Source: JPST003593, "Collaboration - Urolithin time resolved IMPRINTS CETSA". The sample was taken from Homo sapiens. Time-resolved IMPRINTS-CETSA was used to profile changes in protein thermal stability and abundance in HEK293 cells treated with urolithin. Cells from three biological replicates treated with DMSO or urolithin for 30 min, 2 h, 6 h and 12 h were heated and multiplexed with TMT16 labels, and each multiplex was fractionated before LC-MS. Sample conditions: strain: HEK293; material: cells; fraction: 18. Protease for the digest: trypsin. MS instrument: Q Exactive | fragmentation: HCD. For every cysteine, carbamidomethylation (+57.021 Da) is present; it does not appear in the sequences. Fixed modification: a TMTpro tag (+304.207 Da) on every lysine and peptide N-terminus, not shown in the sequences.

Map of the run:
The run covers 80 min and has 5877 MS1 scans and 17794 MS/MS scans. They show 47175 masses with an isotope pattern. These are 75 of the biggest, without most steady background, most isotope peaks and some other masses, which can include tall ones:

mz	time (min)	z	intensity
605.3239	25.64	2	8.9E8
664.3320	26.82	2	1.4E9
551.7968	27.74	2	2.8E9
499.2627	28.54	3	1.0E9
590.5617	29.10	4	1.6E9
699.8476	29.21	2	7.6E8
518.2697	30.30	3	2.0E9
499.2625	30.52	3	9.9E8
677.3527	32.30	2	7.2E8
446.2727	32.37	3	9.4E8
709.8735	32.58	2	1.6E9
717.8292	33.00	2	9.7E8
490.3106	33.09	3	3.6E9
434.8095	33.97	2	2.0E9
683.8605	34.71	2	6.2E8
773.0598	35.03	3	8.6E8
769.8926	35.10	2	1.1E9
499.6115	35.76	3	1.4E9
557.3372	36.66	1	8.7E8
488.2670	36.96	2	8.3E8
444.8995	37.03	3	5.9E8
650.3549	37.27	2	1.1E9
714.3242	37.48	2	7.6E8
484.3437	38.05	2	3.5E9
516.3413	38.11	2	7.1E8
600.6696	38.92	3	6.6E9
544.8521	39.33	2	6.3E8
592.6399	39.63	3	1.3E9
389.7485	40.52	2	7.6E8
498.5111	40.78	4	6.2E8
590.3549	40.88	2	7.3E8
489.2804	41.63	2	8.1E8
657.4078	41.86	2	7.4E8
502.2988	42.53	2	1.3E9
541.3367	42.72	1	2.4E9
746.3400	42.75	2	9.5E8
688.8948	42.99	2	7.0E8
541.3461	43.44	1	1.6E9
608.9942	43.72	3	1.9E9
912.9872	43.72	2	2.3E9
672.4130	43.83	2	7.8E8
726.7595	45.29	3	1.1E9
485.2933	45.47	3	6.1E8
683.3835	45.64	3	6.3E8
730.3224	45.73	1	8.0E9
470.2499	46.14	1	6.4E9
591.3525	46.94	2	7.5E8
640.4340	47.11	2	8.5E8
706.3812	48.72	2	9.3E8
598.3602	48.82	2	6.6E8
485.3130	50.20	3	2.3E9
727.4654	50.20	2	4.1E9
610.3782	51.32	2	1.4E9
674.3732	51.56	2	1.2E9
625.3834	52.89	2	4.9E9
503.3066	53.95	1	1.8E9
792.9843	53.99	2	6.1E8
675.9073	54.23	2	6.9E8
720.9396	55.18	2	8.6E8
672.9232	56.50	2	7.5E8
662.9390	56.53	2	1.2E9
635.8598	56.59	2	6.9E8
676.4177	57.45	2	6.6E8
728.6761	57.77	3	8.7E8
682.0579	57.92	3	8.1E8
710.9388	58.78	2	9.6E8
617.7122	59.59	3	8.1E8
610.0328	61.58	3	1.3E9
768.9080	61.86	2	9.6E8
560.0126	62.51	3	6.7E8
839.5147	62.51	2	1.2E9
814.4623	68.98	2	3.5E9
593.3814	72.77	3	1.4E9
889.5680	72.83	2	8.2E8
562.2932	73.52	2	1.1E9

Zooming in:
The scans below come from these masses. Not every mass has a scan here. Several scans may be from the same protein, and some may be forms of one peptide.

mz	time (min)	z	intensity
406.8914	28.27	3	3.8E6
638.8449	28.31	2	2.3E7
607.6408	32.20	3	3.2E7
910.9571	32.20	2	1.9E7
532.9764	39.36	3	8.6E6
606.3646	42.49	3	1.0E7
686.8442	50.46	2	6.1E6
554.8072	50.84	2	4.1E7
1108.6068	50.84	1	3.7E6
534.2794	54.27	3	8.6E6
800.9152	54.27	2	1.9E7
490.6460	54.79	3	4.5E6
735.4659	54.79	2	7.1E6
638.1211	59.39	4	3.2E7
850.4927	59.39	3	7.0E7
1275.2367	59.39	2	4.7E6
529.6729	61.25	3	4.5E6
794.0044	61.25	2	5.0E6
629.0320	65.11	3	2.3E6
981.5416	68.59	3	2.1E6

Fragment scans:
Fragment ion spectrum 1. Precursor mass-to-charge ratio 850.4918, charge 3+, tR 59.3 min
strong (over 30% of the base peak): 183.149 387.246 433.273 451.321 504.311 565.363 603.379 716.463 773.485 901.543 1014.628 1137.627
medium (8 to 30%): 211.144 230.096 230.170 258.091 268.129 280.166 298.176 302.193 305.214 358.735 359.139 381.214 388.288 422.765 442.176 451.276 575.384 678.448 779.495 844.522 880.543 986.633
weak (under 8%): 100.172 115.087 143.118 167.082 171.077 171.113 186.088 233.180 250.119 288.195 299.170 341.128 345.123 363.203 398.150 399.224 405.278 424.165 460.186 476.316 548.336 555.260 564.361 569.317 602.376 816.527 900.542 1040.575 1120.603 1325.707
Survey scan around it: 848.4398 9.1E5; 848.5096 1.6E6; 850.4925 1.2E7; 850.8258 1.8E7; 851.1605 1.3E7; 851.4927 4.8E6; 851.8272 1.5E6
Leading candidate: QAVLGAGLPISTPCTTINK (very high, 99%)
Fragment assignments: 451.321: y1 +K, 565.363: y2 +N, 678.448: y3 +I, 779.495: y4 +T, 880.543: y5 +T, 1040.575: y6 +C, 1137.627: y7 +P, 569.317: y7++, 1325.707: y9 +ST, 433.273: b1 +Q, 504.311: b2 +A, 603.379: b3 +V, 716.463: b4 +L, 773.485: b5 +G, 844.522: b6 +A, 901.543: b7 +G, 1014.628: b8 +L, 548.336: y2-NH3, 1120.603: y7-NH3, 405.278: a1, 476.316: a2, 575.384: a3, 816.527: a6, 986.633: a8, 143.118: internal AV-CO, 171.113: internal AV, 183.149: internal LP-CO, 186.088: internal GAG, 211.144: internal LP, 230.096: internal PC-CO, 258.091: internal PC, 280.166: internal PIS-H2O, 298.176: internal PIS, 299.170: internal LGAG, 341.128: internal TPC-H2O, 359.139: internal TPC, 399.224: internal PIST, 460.186: internal TPCT, 305.214: whole tag

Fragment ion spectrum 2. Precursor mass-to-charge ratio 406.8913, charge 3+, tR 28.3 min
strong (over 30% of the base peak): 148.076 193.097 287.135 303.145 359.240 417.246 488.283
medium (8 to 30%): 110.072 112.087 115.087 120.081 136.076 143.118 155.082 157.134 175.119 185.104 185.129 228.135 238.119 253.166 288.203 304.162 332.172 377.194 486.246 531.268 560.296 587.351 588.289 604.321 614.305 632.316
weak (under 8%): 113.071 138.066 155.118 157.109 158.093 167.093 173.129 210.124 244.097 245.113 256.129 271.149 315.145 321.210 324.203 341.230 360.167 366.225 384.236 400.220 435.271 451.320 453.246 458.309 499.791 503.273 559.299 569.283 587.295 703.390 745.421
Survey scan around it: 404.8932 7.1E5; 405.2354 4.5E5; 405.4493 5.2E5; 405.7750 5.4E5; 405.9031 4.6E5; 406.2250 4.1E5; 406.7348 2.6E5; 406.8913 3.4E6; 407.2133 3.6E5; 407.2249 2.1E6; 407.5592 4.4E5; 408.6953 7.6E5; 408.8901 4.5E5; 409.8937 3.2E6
Leading candidate: no peptide assigned

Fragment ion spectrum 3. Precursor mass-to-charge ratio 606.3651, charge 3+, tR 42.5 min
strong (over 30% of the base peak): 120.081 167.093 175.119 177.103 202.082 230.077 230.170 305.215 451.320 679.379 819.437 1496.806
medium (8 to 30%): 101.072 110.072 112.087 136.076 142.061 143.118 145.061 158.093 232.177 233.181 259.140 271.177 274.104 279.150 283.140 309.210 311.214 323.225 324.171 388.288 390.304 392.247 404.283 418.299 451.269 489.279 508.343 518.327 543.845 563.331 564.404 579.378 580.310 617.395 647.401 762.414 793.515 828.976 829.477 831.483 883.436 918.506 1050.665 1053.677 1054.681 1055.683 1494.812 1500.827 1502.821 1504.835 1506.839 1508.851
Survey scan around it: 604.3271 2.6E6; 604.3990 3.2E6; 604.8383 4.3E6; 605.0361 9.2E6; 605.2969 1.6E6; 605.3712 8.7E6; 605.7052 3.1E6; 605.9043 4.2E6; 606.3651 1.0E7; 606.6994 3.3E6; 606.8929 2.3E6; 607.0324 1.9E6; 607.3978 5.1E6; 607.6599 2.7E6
Leading candidate: TKFTIENVTR (high, 90%)
Fragment assignments: 175.119: y1 +R, 489.279: y4 +NVT, 543.845: b4++, 158.093: y1-NH3, 259.140: y2-NH3, 112.087: imm(R-NH3), 120.081: imm(F), 305.215: whole tag

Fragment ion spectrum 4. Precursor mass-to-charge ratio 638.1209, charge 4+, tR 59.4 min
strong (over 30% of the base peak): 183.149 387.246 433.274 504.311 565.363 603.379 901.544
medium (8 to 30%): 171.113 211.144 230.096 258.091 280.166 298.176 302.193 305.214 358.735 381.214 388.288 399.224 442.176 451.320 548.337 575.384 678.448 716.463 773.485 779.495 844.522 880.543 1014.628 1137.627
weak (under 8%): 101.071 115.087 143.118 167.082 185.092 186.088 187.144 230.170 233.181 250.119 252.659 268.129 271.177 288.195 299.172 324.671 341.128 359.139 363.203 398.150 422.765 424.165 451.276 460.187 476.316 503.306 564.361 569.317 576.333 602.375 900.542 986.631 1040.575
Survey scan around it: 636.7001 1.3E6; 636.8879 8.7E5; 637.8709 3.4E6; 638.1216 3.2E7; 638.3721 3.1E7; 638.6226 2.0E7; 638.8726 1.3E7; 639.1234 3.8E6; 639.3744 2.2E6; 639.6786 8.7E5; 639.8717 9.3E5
Same neutral mass as scan 1, in a different charge state and at about the same time. The peaks in common include that scan's y1, y2, y3, y4, y5, y6, y7 and y7++.
Leading candidate: QAVLGAGLPISTPCTTINK (very high, 99%)
Fragment assignments: 451.320: y1 +K, 565.363: y2 +N, 678.448: y3 +I, 779.495: y4 +T, 880.543: y5 +T, 1040.575: y6 +C, 1137.627: y7 +P, 569.317: y7++, 433.274: b1 +Q, 504.311: b2 +A, 603.379: b3 +V, 716.463: b4 +L, 773.485: b5 +G, 844.522: b6 +A, 901.544: b7 +G, 1014.628: b8 +L, 548.337: y2-NH3, 476.316: a2, 575.384: a3, 986.631: a8, 143.118: internal AV-CO, 171.113: internal AV, 183.149: internal LP-CO, 186.088: internal GAG, 211.144: internal LP, 230.096: internal PC-CO, 258.091: internal PC, 280.166: internal PIS-H2O, 298.176: internal PIS, 299.172: internal LGAG, 341.128: internal TPC-H2O, 359.139: internal TPC, 399.224: internal PIST, 460.187: internal TPCT, 101.071: imm(Q), 305.214: whole tag

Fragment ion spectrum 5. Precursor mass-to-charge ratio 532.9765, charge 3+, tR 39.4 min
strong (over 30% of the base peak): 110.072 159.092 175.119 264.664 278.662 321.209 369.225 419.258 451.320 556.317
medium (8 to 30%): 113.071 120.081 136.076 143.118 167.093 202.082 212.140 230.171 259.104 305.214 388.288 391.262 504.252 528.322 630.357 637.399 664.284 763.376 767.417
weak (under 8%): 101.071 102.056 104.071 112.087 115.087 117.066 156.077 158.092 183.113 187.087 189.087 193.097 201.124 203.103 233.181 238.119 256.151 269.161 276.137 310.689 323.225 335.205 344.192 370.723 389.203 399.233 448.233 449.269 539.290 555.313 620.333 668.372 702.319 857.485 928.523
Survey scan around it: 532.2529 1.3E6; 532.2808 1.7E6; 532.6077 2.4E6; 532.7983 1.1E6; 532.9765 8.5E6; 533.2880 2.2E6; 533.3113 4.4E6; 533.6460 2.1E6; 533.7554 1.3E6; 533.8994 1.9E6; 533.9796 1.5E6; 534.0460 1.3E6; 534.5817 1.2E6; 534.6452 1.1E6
Leading candidate: NHIAGYWK (very high, 99%)
Fragment assignments: 451.320: y1 +K, 637.399: y2 +W, 857.485: y4 +GY, 928.523: y5 +A, 419.258: b1 +N, 556.317: b2 +H, 278.662: b2++, 335.205: b3++ +I, 370.723: b4++ +A, 399.233: b5++ +G, 310.689: y2-NH3++, 539.290: b2-NH3, 391.262: a1, 528.322: a2, 110.072: imm(H), 136.076: imm(Y), 159.092: imm(W), 305.214: whole tag

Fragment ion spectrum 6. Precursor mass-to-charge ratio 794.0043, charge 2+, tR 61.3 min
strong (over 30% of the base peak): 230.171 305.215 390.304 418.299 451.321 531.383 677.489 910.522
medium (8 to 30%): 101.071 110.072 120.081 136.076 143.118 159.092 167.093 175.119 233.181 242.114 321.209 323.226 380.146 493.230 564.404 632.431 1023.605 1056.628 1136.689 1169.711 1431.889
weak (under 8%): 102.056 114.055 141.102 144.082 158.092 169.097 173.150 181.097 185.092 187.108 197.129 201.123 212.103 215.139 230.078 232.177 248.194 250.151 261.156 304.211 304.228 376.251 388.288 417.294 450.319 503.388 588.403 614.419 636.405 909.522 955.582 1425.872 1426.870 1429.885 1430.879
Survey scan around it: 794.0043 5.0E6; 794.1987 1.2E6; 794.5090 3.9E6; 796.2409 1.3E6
Leading candidate: IITYDLIK (very high, 98%)
Fragment assignments: 451.321: y1 +K, 564.404: y2 +I, 677.489: y3 +L, 955.582: y5 +YD, 1056.628: y6 +T, 1169.711: y7 +I, 418.299: b1 +I, 531.383: b2 +I, 632.431: b3 +T, 910.522: b5 +YD, 1023.605: b6 +L, 1136.689: b7 +I, 614.419: b3-H2O, 390.304: a1, 503.388: a2, 197.129: internal IT-H2O, 215.139: internal IT, 380.146: internal TYD, 493.230: internal ITYD, 136.076: imm(Y), 305.215: whole tag

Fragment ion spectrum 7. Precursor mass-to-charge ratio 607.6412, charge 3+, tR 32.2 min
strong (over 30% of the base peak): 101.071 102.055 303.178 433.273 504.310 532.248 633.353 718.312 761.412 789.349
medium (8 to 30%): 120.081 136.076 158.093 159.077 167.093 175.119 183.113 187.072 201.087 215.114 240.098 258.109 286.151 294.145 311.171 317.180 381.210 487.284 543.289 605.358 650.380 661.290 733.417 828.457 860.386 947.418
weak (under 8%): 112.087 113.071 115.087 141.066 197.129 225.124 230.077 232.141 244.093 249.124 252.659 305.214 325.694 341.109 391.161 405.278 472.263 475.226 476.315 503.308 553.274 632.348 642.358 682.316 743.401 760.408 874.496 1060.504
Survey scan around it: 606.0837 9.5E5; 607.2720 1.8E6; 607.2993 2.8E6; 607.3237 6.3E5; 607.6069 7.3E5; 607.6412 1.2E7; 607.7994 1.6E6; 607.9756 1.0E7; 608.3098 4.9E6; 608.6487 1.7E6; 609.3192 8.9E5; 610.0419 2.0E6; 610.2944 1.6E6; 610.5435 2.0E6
Leading candidate: QAEQLSAAGEGGDAGR (very high, 99%)
Fragment assignments: 175.119: y1 +R, 232.141: y2 +G, 303.178: y3 +A, 475.226: y5 +GD, 532.248: y6 +G, 661.290: y7 +E, 718.312: y8 +G, 789.349: y9 +A, 860.386: y10 +A, 947.418: y11 +S, 1060.504: y12 +L, 433.273: b1 +Q, 504.310: b2 +A, 633.353: b3 +E, 761.412: b4 +Q, 874.496: b5 +L, 158.093: y1-NH3, 215.114: y2-NH3, 286.151: y3-NH3, 487.284: b2-NH3, 743.401: b4-H2O, 405.278: a1, 476.315: a2, 605.358: a3, 733.417: a4, 141.066: internal SA-H2O, 159.077: internal SA, 187.072: internal GE, 201.087: internal AE, 230.077: internal GGD, 240.098: internal EQ-H2O, 244.093: internal GEG, 258.109: internal EQ, 101.071: imm(Q), 102.055: imm(E), 112.087: imm(R-NH3), 305.214: whole tag

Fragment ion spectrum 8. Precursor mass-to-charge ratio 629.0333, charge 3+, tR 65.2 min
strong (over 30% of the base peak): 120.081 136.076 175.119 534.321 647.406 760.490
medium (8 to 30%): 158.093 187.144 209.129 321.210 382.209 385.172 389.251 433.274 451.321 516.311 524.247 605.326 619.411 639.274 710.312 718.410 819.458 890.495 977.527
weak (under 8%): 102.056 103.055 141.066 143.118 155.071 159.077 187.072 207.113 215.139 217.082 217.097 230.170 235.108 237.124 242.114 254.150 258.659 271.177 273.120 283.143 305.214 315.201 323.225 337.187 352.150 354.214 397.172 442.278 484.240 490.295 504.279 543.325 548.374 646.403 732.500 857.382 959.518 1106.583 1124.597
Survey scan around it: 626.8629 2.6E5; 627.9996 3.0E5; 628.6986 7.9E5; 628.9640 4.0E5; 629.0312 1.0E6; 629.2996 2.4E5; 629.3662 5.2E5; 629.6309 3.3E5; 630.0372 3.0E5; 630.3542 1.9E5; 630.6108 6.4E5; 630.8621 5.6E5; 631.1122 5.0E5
Leading candidate: QTLLFSATLTDTLR with an M+1 precursor (very high, 99%)
Fragment assignments: 175.119: y1 +R, 389.251: y3 +TL, 504.279: y4 +D, 605.326: y5 +T, 718.410: y6 +L, 819.458: y7 +T, 890.495: y8 +A, 977.527: y9 +S, 1124.597: y10 +F, 433.274: b1 +Q, 534.321: b2 +T, 647.406: b3 +L, 760.490: b4 +L, 158.093: y1-NH3, 271.177: y2-NH3, 959.518: y9-H2O, 1106.583: y10-H2O, 516.311: b2-H2O, 619.411: a3, 732.500: a4, 141.066: internal SA-H2O, 159.077: internal SA, 187.144: internal TL-CO, 207.113: internal FS-CO, 215.139: internal TL, 217.082: internal TD, 217.097: internal FS-H2O, 235.108: internal FS, 120.081: imm(F), 305.214: whole tag

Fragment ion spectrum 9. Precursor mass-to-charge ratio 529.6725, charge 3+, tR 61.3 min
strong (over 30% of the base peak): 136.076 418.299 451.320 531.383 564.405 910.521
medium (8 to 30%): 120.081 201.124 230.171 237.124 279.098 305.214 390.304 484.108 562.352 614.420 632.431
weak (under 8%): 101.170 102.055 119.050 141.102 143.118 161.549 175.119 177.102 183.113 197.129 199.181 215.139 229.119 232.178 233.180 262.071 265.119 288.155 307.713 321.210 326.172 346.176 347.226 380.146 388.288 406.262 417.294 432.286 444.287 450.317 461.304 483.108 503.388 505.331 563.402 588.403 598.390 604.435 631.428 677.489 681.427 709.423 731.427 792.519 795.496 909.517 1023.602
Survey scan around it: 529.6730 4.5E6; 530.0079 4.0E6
Same neutral mass as scan 6, in a different charge state and at about the same time. The peaks in common include that scan's b1, b2, b3, b5, b6, y1, y2 and y3.
Leading candidate: IITYDLIK (very high, 99%)
Fragment assignments: 451.320: y1 +K, 564.405: y2 +I, 677.489: y3 +L, 792.519: y4 +D, 418.299: b1 +I, 531.383: b2 +I, 632.431: b3 +T, 795.496: b4 +Y, 910.521: b5 +D, 1023.602: b6 +L, 614.420: b3-H2O, 390.304: a1, 503.388: a2, 604.435: a3, 197.129: internal IT-H2O, 201.124: internal DL-CO, 215.139: internal IT, 229.119: internal DL, 237.124: internal TY-CO, 265.119: internal TY, 279.098: internal YD, 380.146: internal TYD, 136.076: imm(Y), 305.214: whole tag

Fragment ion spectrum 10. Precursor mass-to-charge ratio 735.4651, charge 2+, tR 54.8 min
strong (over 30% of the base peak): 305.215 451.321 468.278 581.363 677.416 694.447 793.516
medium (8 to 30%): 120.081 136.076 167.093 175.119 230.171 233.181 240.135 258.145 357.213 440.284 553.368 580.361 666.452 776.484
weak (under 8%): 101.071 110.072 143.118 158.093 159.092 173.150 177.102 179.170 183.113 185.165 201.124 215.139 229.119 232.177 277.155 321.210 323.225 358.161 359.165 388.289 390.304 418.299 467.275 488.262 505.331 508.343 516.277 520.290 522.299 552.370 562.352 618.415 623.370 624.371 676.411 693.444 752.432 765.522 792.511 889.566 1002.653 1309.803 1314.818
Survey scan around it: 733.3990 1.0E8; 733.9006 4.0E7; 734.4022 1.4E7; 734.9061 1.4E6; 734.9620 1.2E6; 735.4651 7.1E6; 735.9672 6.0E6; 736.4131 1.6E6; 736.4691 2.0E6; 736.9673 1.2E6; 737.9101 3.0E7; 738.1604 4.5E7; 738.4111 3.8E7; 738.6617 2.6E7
Leading candidate: YLLVPEK (very high, 99%)
Fragment assignments: 451.321: y1 +K, 580.361: y2 +E, 677.416: y3 +P, 776.484: y4 +V, 889.566: y5 +L, 1002.653: y6 +L, 468.278: b1 +Y, 581.363: b2 +L, 694.447: b3 +L, 793.516: b4 +V, 562.352: y2-H2O, 440.284: a1, 553.368: a2, 666.452: a3, 765.522: a4, 136.076: imm(Y), 305.215: whole tag

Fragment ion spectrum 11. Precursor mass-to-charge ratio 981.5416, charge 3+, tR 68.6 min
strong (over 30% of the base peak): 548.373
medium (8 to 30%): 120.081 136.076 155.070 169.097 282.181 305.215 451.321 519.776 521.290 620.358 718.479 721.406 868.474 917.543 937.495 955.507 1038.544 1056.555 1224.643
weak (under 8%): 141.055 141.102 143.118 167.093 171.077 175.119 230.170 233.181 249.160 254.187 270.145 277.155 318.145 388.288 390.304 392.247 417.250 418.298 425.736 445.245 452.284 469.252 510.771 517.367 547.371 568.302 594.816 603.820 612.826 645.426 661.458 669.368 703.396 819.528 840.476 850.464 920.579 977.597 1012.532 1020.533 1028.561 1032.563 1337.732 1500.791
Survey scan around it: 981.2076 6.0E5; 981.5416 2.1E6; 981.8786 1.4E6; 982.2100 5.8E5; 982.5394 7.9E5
Leading candidate: SEVTFSTPALYIYTSGTTGLPK with an M+1 precursor (very high, 99%)
Fragment assignments: 451.321: y1 +K, 548.373: y2 +P, 661.458: y3 +L, 718.479: y4 +G, 819.528: y5 +T, 920.579: y6 +T, 977.597: y7 +G, 392.247: b1 +S, 521.290: b2 +E, 620.358: b3 +V, 721.406: b4 +T, 868.474: b5 +F, 955.507: b6 +S, 1056.555: b7 +T, 1224.643: b9 +PA, 1337.732: b10 +L, 1500.791: b11 +Y, 1028.561: y17-H2O++, 703.396: b4-H2O, 850.464: b5-H2O, 937.495: b6-H2O, 1038.544: b7-H2O, 840.476: a5, 141.102: internal PA-CO, 169.097: internal PA, 249.160: internal LY-CO, 270.145: internal TPA, 277.155: internal LY, 282.181: internal PAL, 445.245: internal PALY, 120.081: imm(F), 136.076: imm(Y), 305.215: whole tag

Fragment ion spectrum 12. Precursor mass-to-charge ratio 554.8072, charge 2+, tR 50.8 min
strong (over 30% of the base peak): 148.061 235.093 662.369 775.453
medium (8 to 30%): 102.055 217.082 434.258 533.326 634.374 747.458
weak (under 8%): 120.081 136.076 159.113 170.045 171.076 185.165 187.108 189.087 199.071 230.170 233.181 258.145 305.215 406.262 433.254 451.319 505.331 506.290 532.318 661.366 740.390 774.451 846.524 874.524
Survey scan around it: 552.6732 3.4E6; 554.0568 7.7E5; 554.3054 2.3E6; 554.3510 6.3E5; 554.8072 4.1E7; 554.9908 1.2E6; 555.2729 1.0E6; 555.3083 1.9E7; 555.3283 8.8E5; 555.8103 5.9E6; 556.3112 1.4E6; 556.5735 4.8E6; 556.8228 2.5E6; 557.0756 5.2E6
Leading candidate: EVELVSE (very high, 99%)
Fragment assignments: 148.061: y1 +E, 235.093: y2 +S, 434.258: b1 +E, 533.326: b2 +V, 662.369: b3 +E, 775.453: b4 +L, 874.524: b5 +V, 217.082: y2-H2O, 406.262: a1, 505.331: a2, 634.374: a3, 747.458: a4, 846.524: a5, 159.113: internal VS-CO, 187.108: internal VS, 102.055: imm(E), 305.215: whole tag

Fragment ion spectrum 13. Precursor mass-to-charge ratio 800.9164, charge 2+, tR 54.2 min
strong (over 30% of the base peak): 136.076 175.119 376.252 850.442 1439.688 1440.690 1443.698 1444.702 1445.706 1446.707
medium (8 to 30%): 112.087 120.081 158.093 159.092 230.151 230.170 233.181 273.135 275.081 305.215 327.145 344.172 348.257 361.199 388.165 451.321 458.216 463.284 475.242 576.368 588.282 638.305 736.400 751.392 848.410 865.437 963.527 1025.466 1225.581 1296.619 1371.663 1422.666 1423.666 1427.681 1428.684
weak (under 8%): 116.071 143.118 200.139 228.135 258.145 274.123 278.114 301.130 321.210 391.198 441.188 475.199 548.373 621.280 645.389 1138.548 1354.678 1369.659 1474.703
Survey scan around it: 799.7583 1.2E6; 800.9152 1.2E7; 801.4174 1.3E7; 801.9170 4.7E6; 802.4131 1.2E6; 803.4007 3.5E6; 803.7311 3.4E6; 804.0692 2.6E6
Leading candidate: ASLCNLYNWR (very high, 99%)
Fragment assignments: 175.119: y1 +R, 361.199: y2 +W, 475.242: y3 +N, 638.305: y4 +Y, 751.392: y5 +L, 865.437: y6 +N, 1025.466: y7 +C, 1138.548: y8 +L, 1225.581: y9 +S, 376.252: b1 +A, 463.284: b2 +S, 576.368: b3 +L, 736.400: b4 +C, 850.442: b5 +N, 963.527: b6 +L, 158.093: y1-NH3, 344.172: y2-NH3, 458.216: y3-NH3, 621.280: y4-NH3, 848.410: y6-NH3, 348.257: a1, 548.373: a3, 388.165: internal LCN, 391.198: internal NLY, 475.199: internal SLCN, 112.087: imm(R-NH3), 136.076: imm(Y), 159.092: imm(W), 305.215: whole tag

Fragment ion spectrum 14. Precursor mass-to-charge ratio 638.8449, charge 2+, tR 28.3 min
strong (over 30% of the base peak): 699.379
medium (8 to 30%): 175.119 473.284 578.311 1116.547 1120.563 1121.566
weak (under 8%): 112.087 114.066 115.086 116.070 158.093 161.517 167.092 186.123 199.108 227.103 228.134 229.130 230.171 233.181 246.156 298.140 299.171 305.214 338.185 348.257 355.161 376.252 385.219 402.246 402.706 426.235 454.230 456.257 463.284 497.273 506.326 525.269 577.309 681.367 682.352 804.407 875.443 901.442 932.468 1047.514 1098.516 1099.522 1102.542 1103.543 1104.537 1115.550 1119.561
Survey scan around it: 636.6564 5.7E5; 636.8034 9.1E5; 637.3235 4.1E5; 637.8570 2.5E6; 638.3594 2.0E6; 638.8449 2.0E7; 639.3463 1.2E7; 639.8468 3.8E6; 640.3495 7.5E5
Leading candidate: ASDPEAGVAR (very high, 99%)
Fragment assignments: 175.119: y1 +R, 246.156: y2 +A, 402.246: y4 +GV, 473.284: y5 +A, 699.379: y7 +PE, 901.442: y9 +SD, 376.252: b1 +A, 463.284: b2 +S, 578.311: b3 +D, 804.407: b5 +PE, 875.443: b6 +A, 932.468: b7 +G, 158.093: y1-NH3, 229.130: y2-NH3, 385.219: y4-NH3, 456.257: y5-NH3, 681.367: y7-H2O, 682.352: y7-NH3, 348.257: a1, 199.108: internal PE-CO, 227.103: internal PE, 228.134: internal AGV, 298.140: internal PEA, 299.171: internal AGVA, 355.161: internal PEAG, 454.230: internal PEAGV, 525.269: internal PEAGVA, 112.087: imm(R-NH3), 305.214: whole tag

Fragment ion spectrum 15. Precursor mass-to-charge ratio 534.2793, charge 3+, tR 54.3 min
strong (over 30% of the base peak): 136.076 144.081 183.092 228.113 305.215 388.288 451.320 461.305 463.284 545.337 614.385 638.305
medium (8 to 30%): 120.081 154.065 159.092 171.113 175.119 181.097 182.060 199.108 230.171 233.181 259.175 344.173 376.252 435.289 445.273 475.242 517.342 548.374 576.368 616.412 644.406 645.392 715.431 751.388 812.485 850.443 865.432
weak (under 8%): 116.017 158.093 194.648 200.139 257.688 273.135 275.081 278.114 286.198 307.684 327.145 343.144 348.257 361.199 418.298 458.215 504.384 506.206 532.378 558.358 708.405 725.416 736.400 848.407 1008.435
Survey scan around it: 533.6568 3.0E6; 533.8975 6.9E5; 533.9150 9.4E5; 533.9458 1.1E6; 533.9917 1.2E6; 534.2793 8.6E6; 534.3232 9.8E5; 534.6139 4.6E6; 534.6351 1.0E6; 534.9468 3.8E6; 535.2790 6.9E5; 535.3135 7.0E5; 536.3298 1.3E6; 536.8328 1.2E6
Same neutral mass as scan 13, in a different charge state and at about the same time. Shared peaks include scan 13's b4, b5, y1, y2, y3, y4, y5 and y6.
Leading candidate: ASLCNLYNWR (very high, 99%)
Fragment assignments: 175.119: y1 +R, 361.199: y2 +W, 475.242: y3 +N, 638.305: y4 +Y, 751.388: y5 +L, 865.432: y6 +N, 376.252: b1 +A, 463.284: b2 +S, 576.368: b3 +L, 736.400: b4 +C, 850.443: b5 +N, 158.093: y1-NH3, 344.173: y2-NH3, 458.215: y3-NH3, 848.407: y6-NH3, 1008.435: y7-NH3, 445.273: b2-H2O, 558.358: b3-H2O, 348.257: a1, 435.289: a2, 548.374: a3, 708.405: a4, 136.076: imm(Y), 159.092: imm(W), 305.215: whole tag

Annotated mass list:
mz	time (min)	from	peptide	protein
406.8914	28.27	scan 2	unlabelled	-
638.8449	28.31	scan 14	ASDPEAGVAR	DDX56
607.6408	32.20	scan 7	QAEQLSAAGEGGDAGR	PNO1
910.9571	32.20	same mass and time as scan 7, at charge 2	QAEQLSAAGEGGDAGR	PNO1
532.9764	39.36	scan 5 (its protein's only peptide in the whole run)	NHIAGYWK	WLS (rests on one peptide)
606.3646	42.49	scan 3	TKFTIENVTR	PNO1
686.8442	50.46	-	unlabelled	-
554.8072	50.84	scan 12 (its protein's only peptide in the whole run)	EVELVSE	DKC1 (rests on one peptide)
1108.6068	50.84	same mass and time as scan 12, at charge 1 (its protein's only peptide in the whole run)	EVELVSE	DKC1 (rests on one peptide)
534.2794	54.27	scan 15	ASLCNLYNWR	AQR
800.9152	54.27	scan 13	ASLCNLYNWR	AQR
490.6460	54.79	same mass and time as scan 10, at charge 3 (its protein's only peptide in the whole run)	YLLVPEK	DDX49 (rests on one peptide)
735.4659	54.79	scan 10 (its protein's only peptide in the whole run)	YLLVPEK	DDX49 (rests on one peptide)
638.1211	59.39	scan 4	QAVLGAGLPISTPCTTINK	ACAT1
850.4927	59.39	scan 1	QAVLGAGLPISTPCTTINK	ACAT1
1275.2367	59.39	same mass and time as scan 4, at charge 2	QAVLGAGLPISTPCTTINK	ACAT1
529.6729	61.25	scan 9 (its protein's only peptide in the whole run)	IITYDLIK	SLC27A2 (rests on one peptide)
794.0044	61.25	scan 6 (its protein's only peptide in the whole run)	IITYDLIK	SLC27A2 (rests on one peptide)
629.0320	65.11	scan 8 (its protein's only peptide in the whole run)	QTLLFSATLTDTLR with an M+1 precursor	DDX49 (rests on one peptide)
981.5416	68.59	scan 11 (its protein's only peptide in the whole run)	SEVTFSTPALYIYTSGTTGLPK with an M+1 precursor	SLC27A2 (rests on one peptide)

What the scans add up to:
- Scans 3 and 7: 2 peptides of RNA-binding protein PNO1 (PNO1, Q9NRX1). These scans cover residues 31-46 and 190-199 of its 252 residues.
- Scans 6, 9 and 11: 2 peptides of Long-chain fatty acid transport protein 2 (SLC27A2, O14975). These scans cover residues 212-233 and 391-398 of its 620 residues.
- Scans 8 and 10: 2 peptides of Probable ATP-dependent RNA helicase DDX49 (DDX49, Q9Y6V7). These scans cover residues 181-194 and 223-229 of its 483 residues.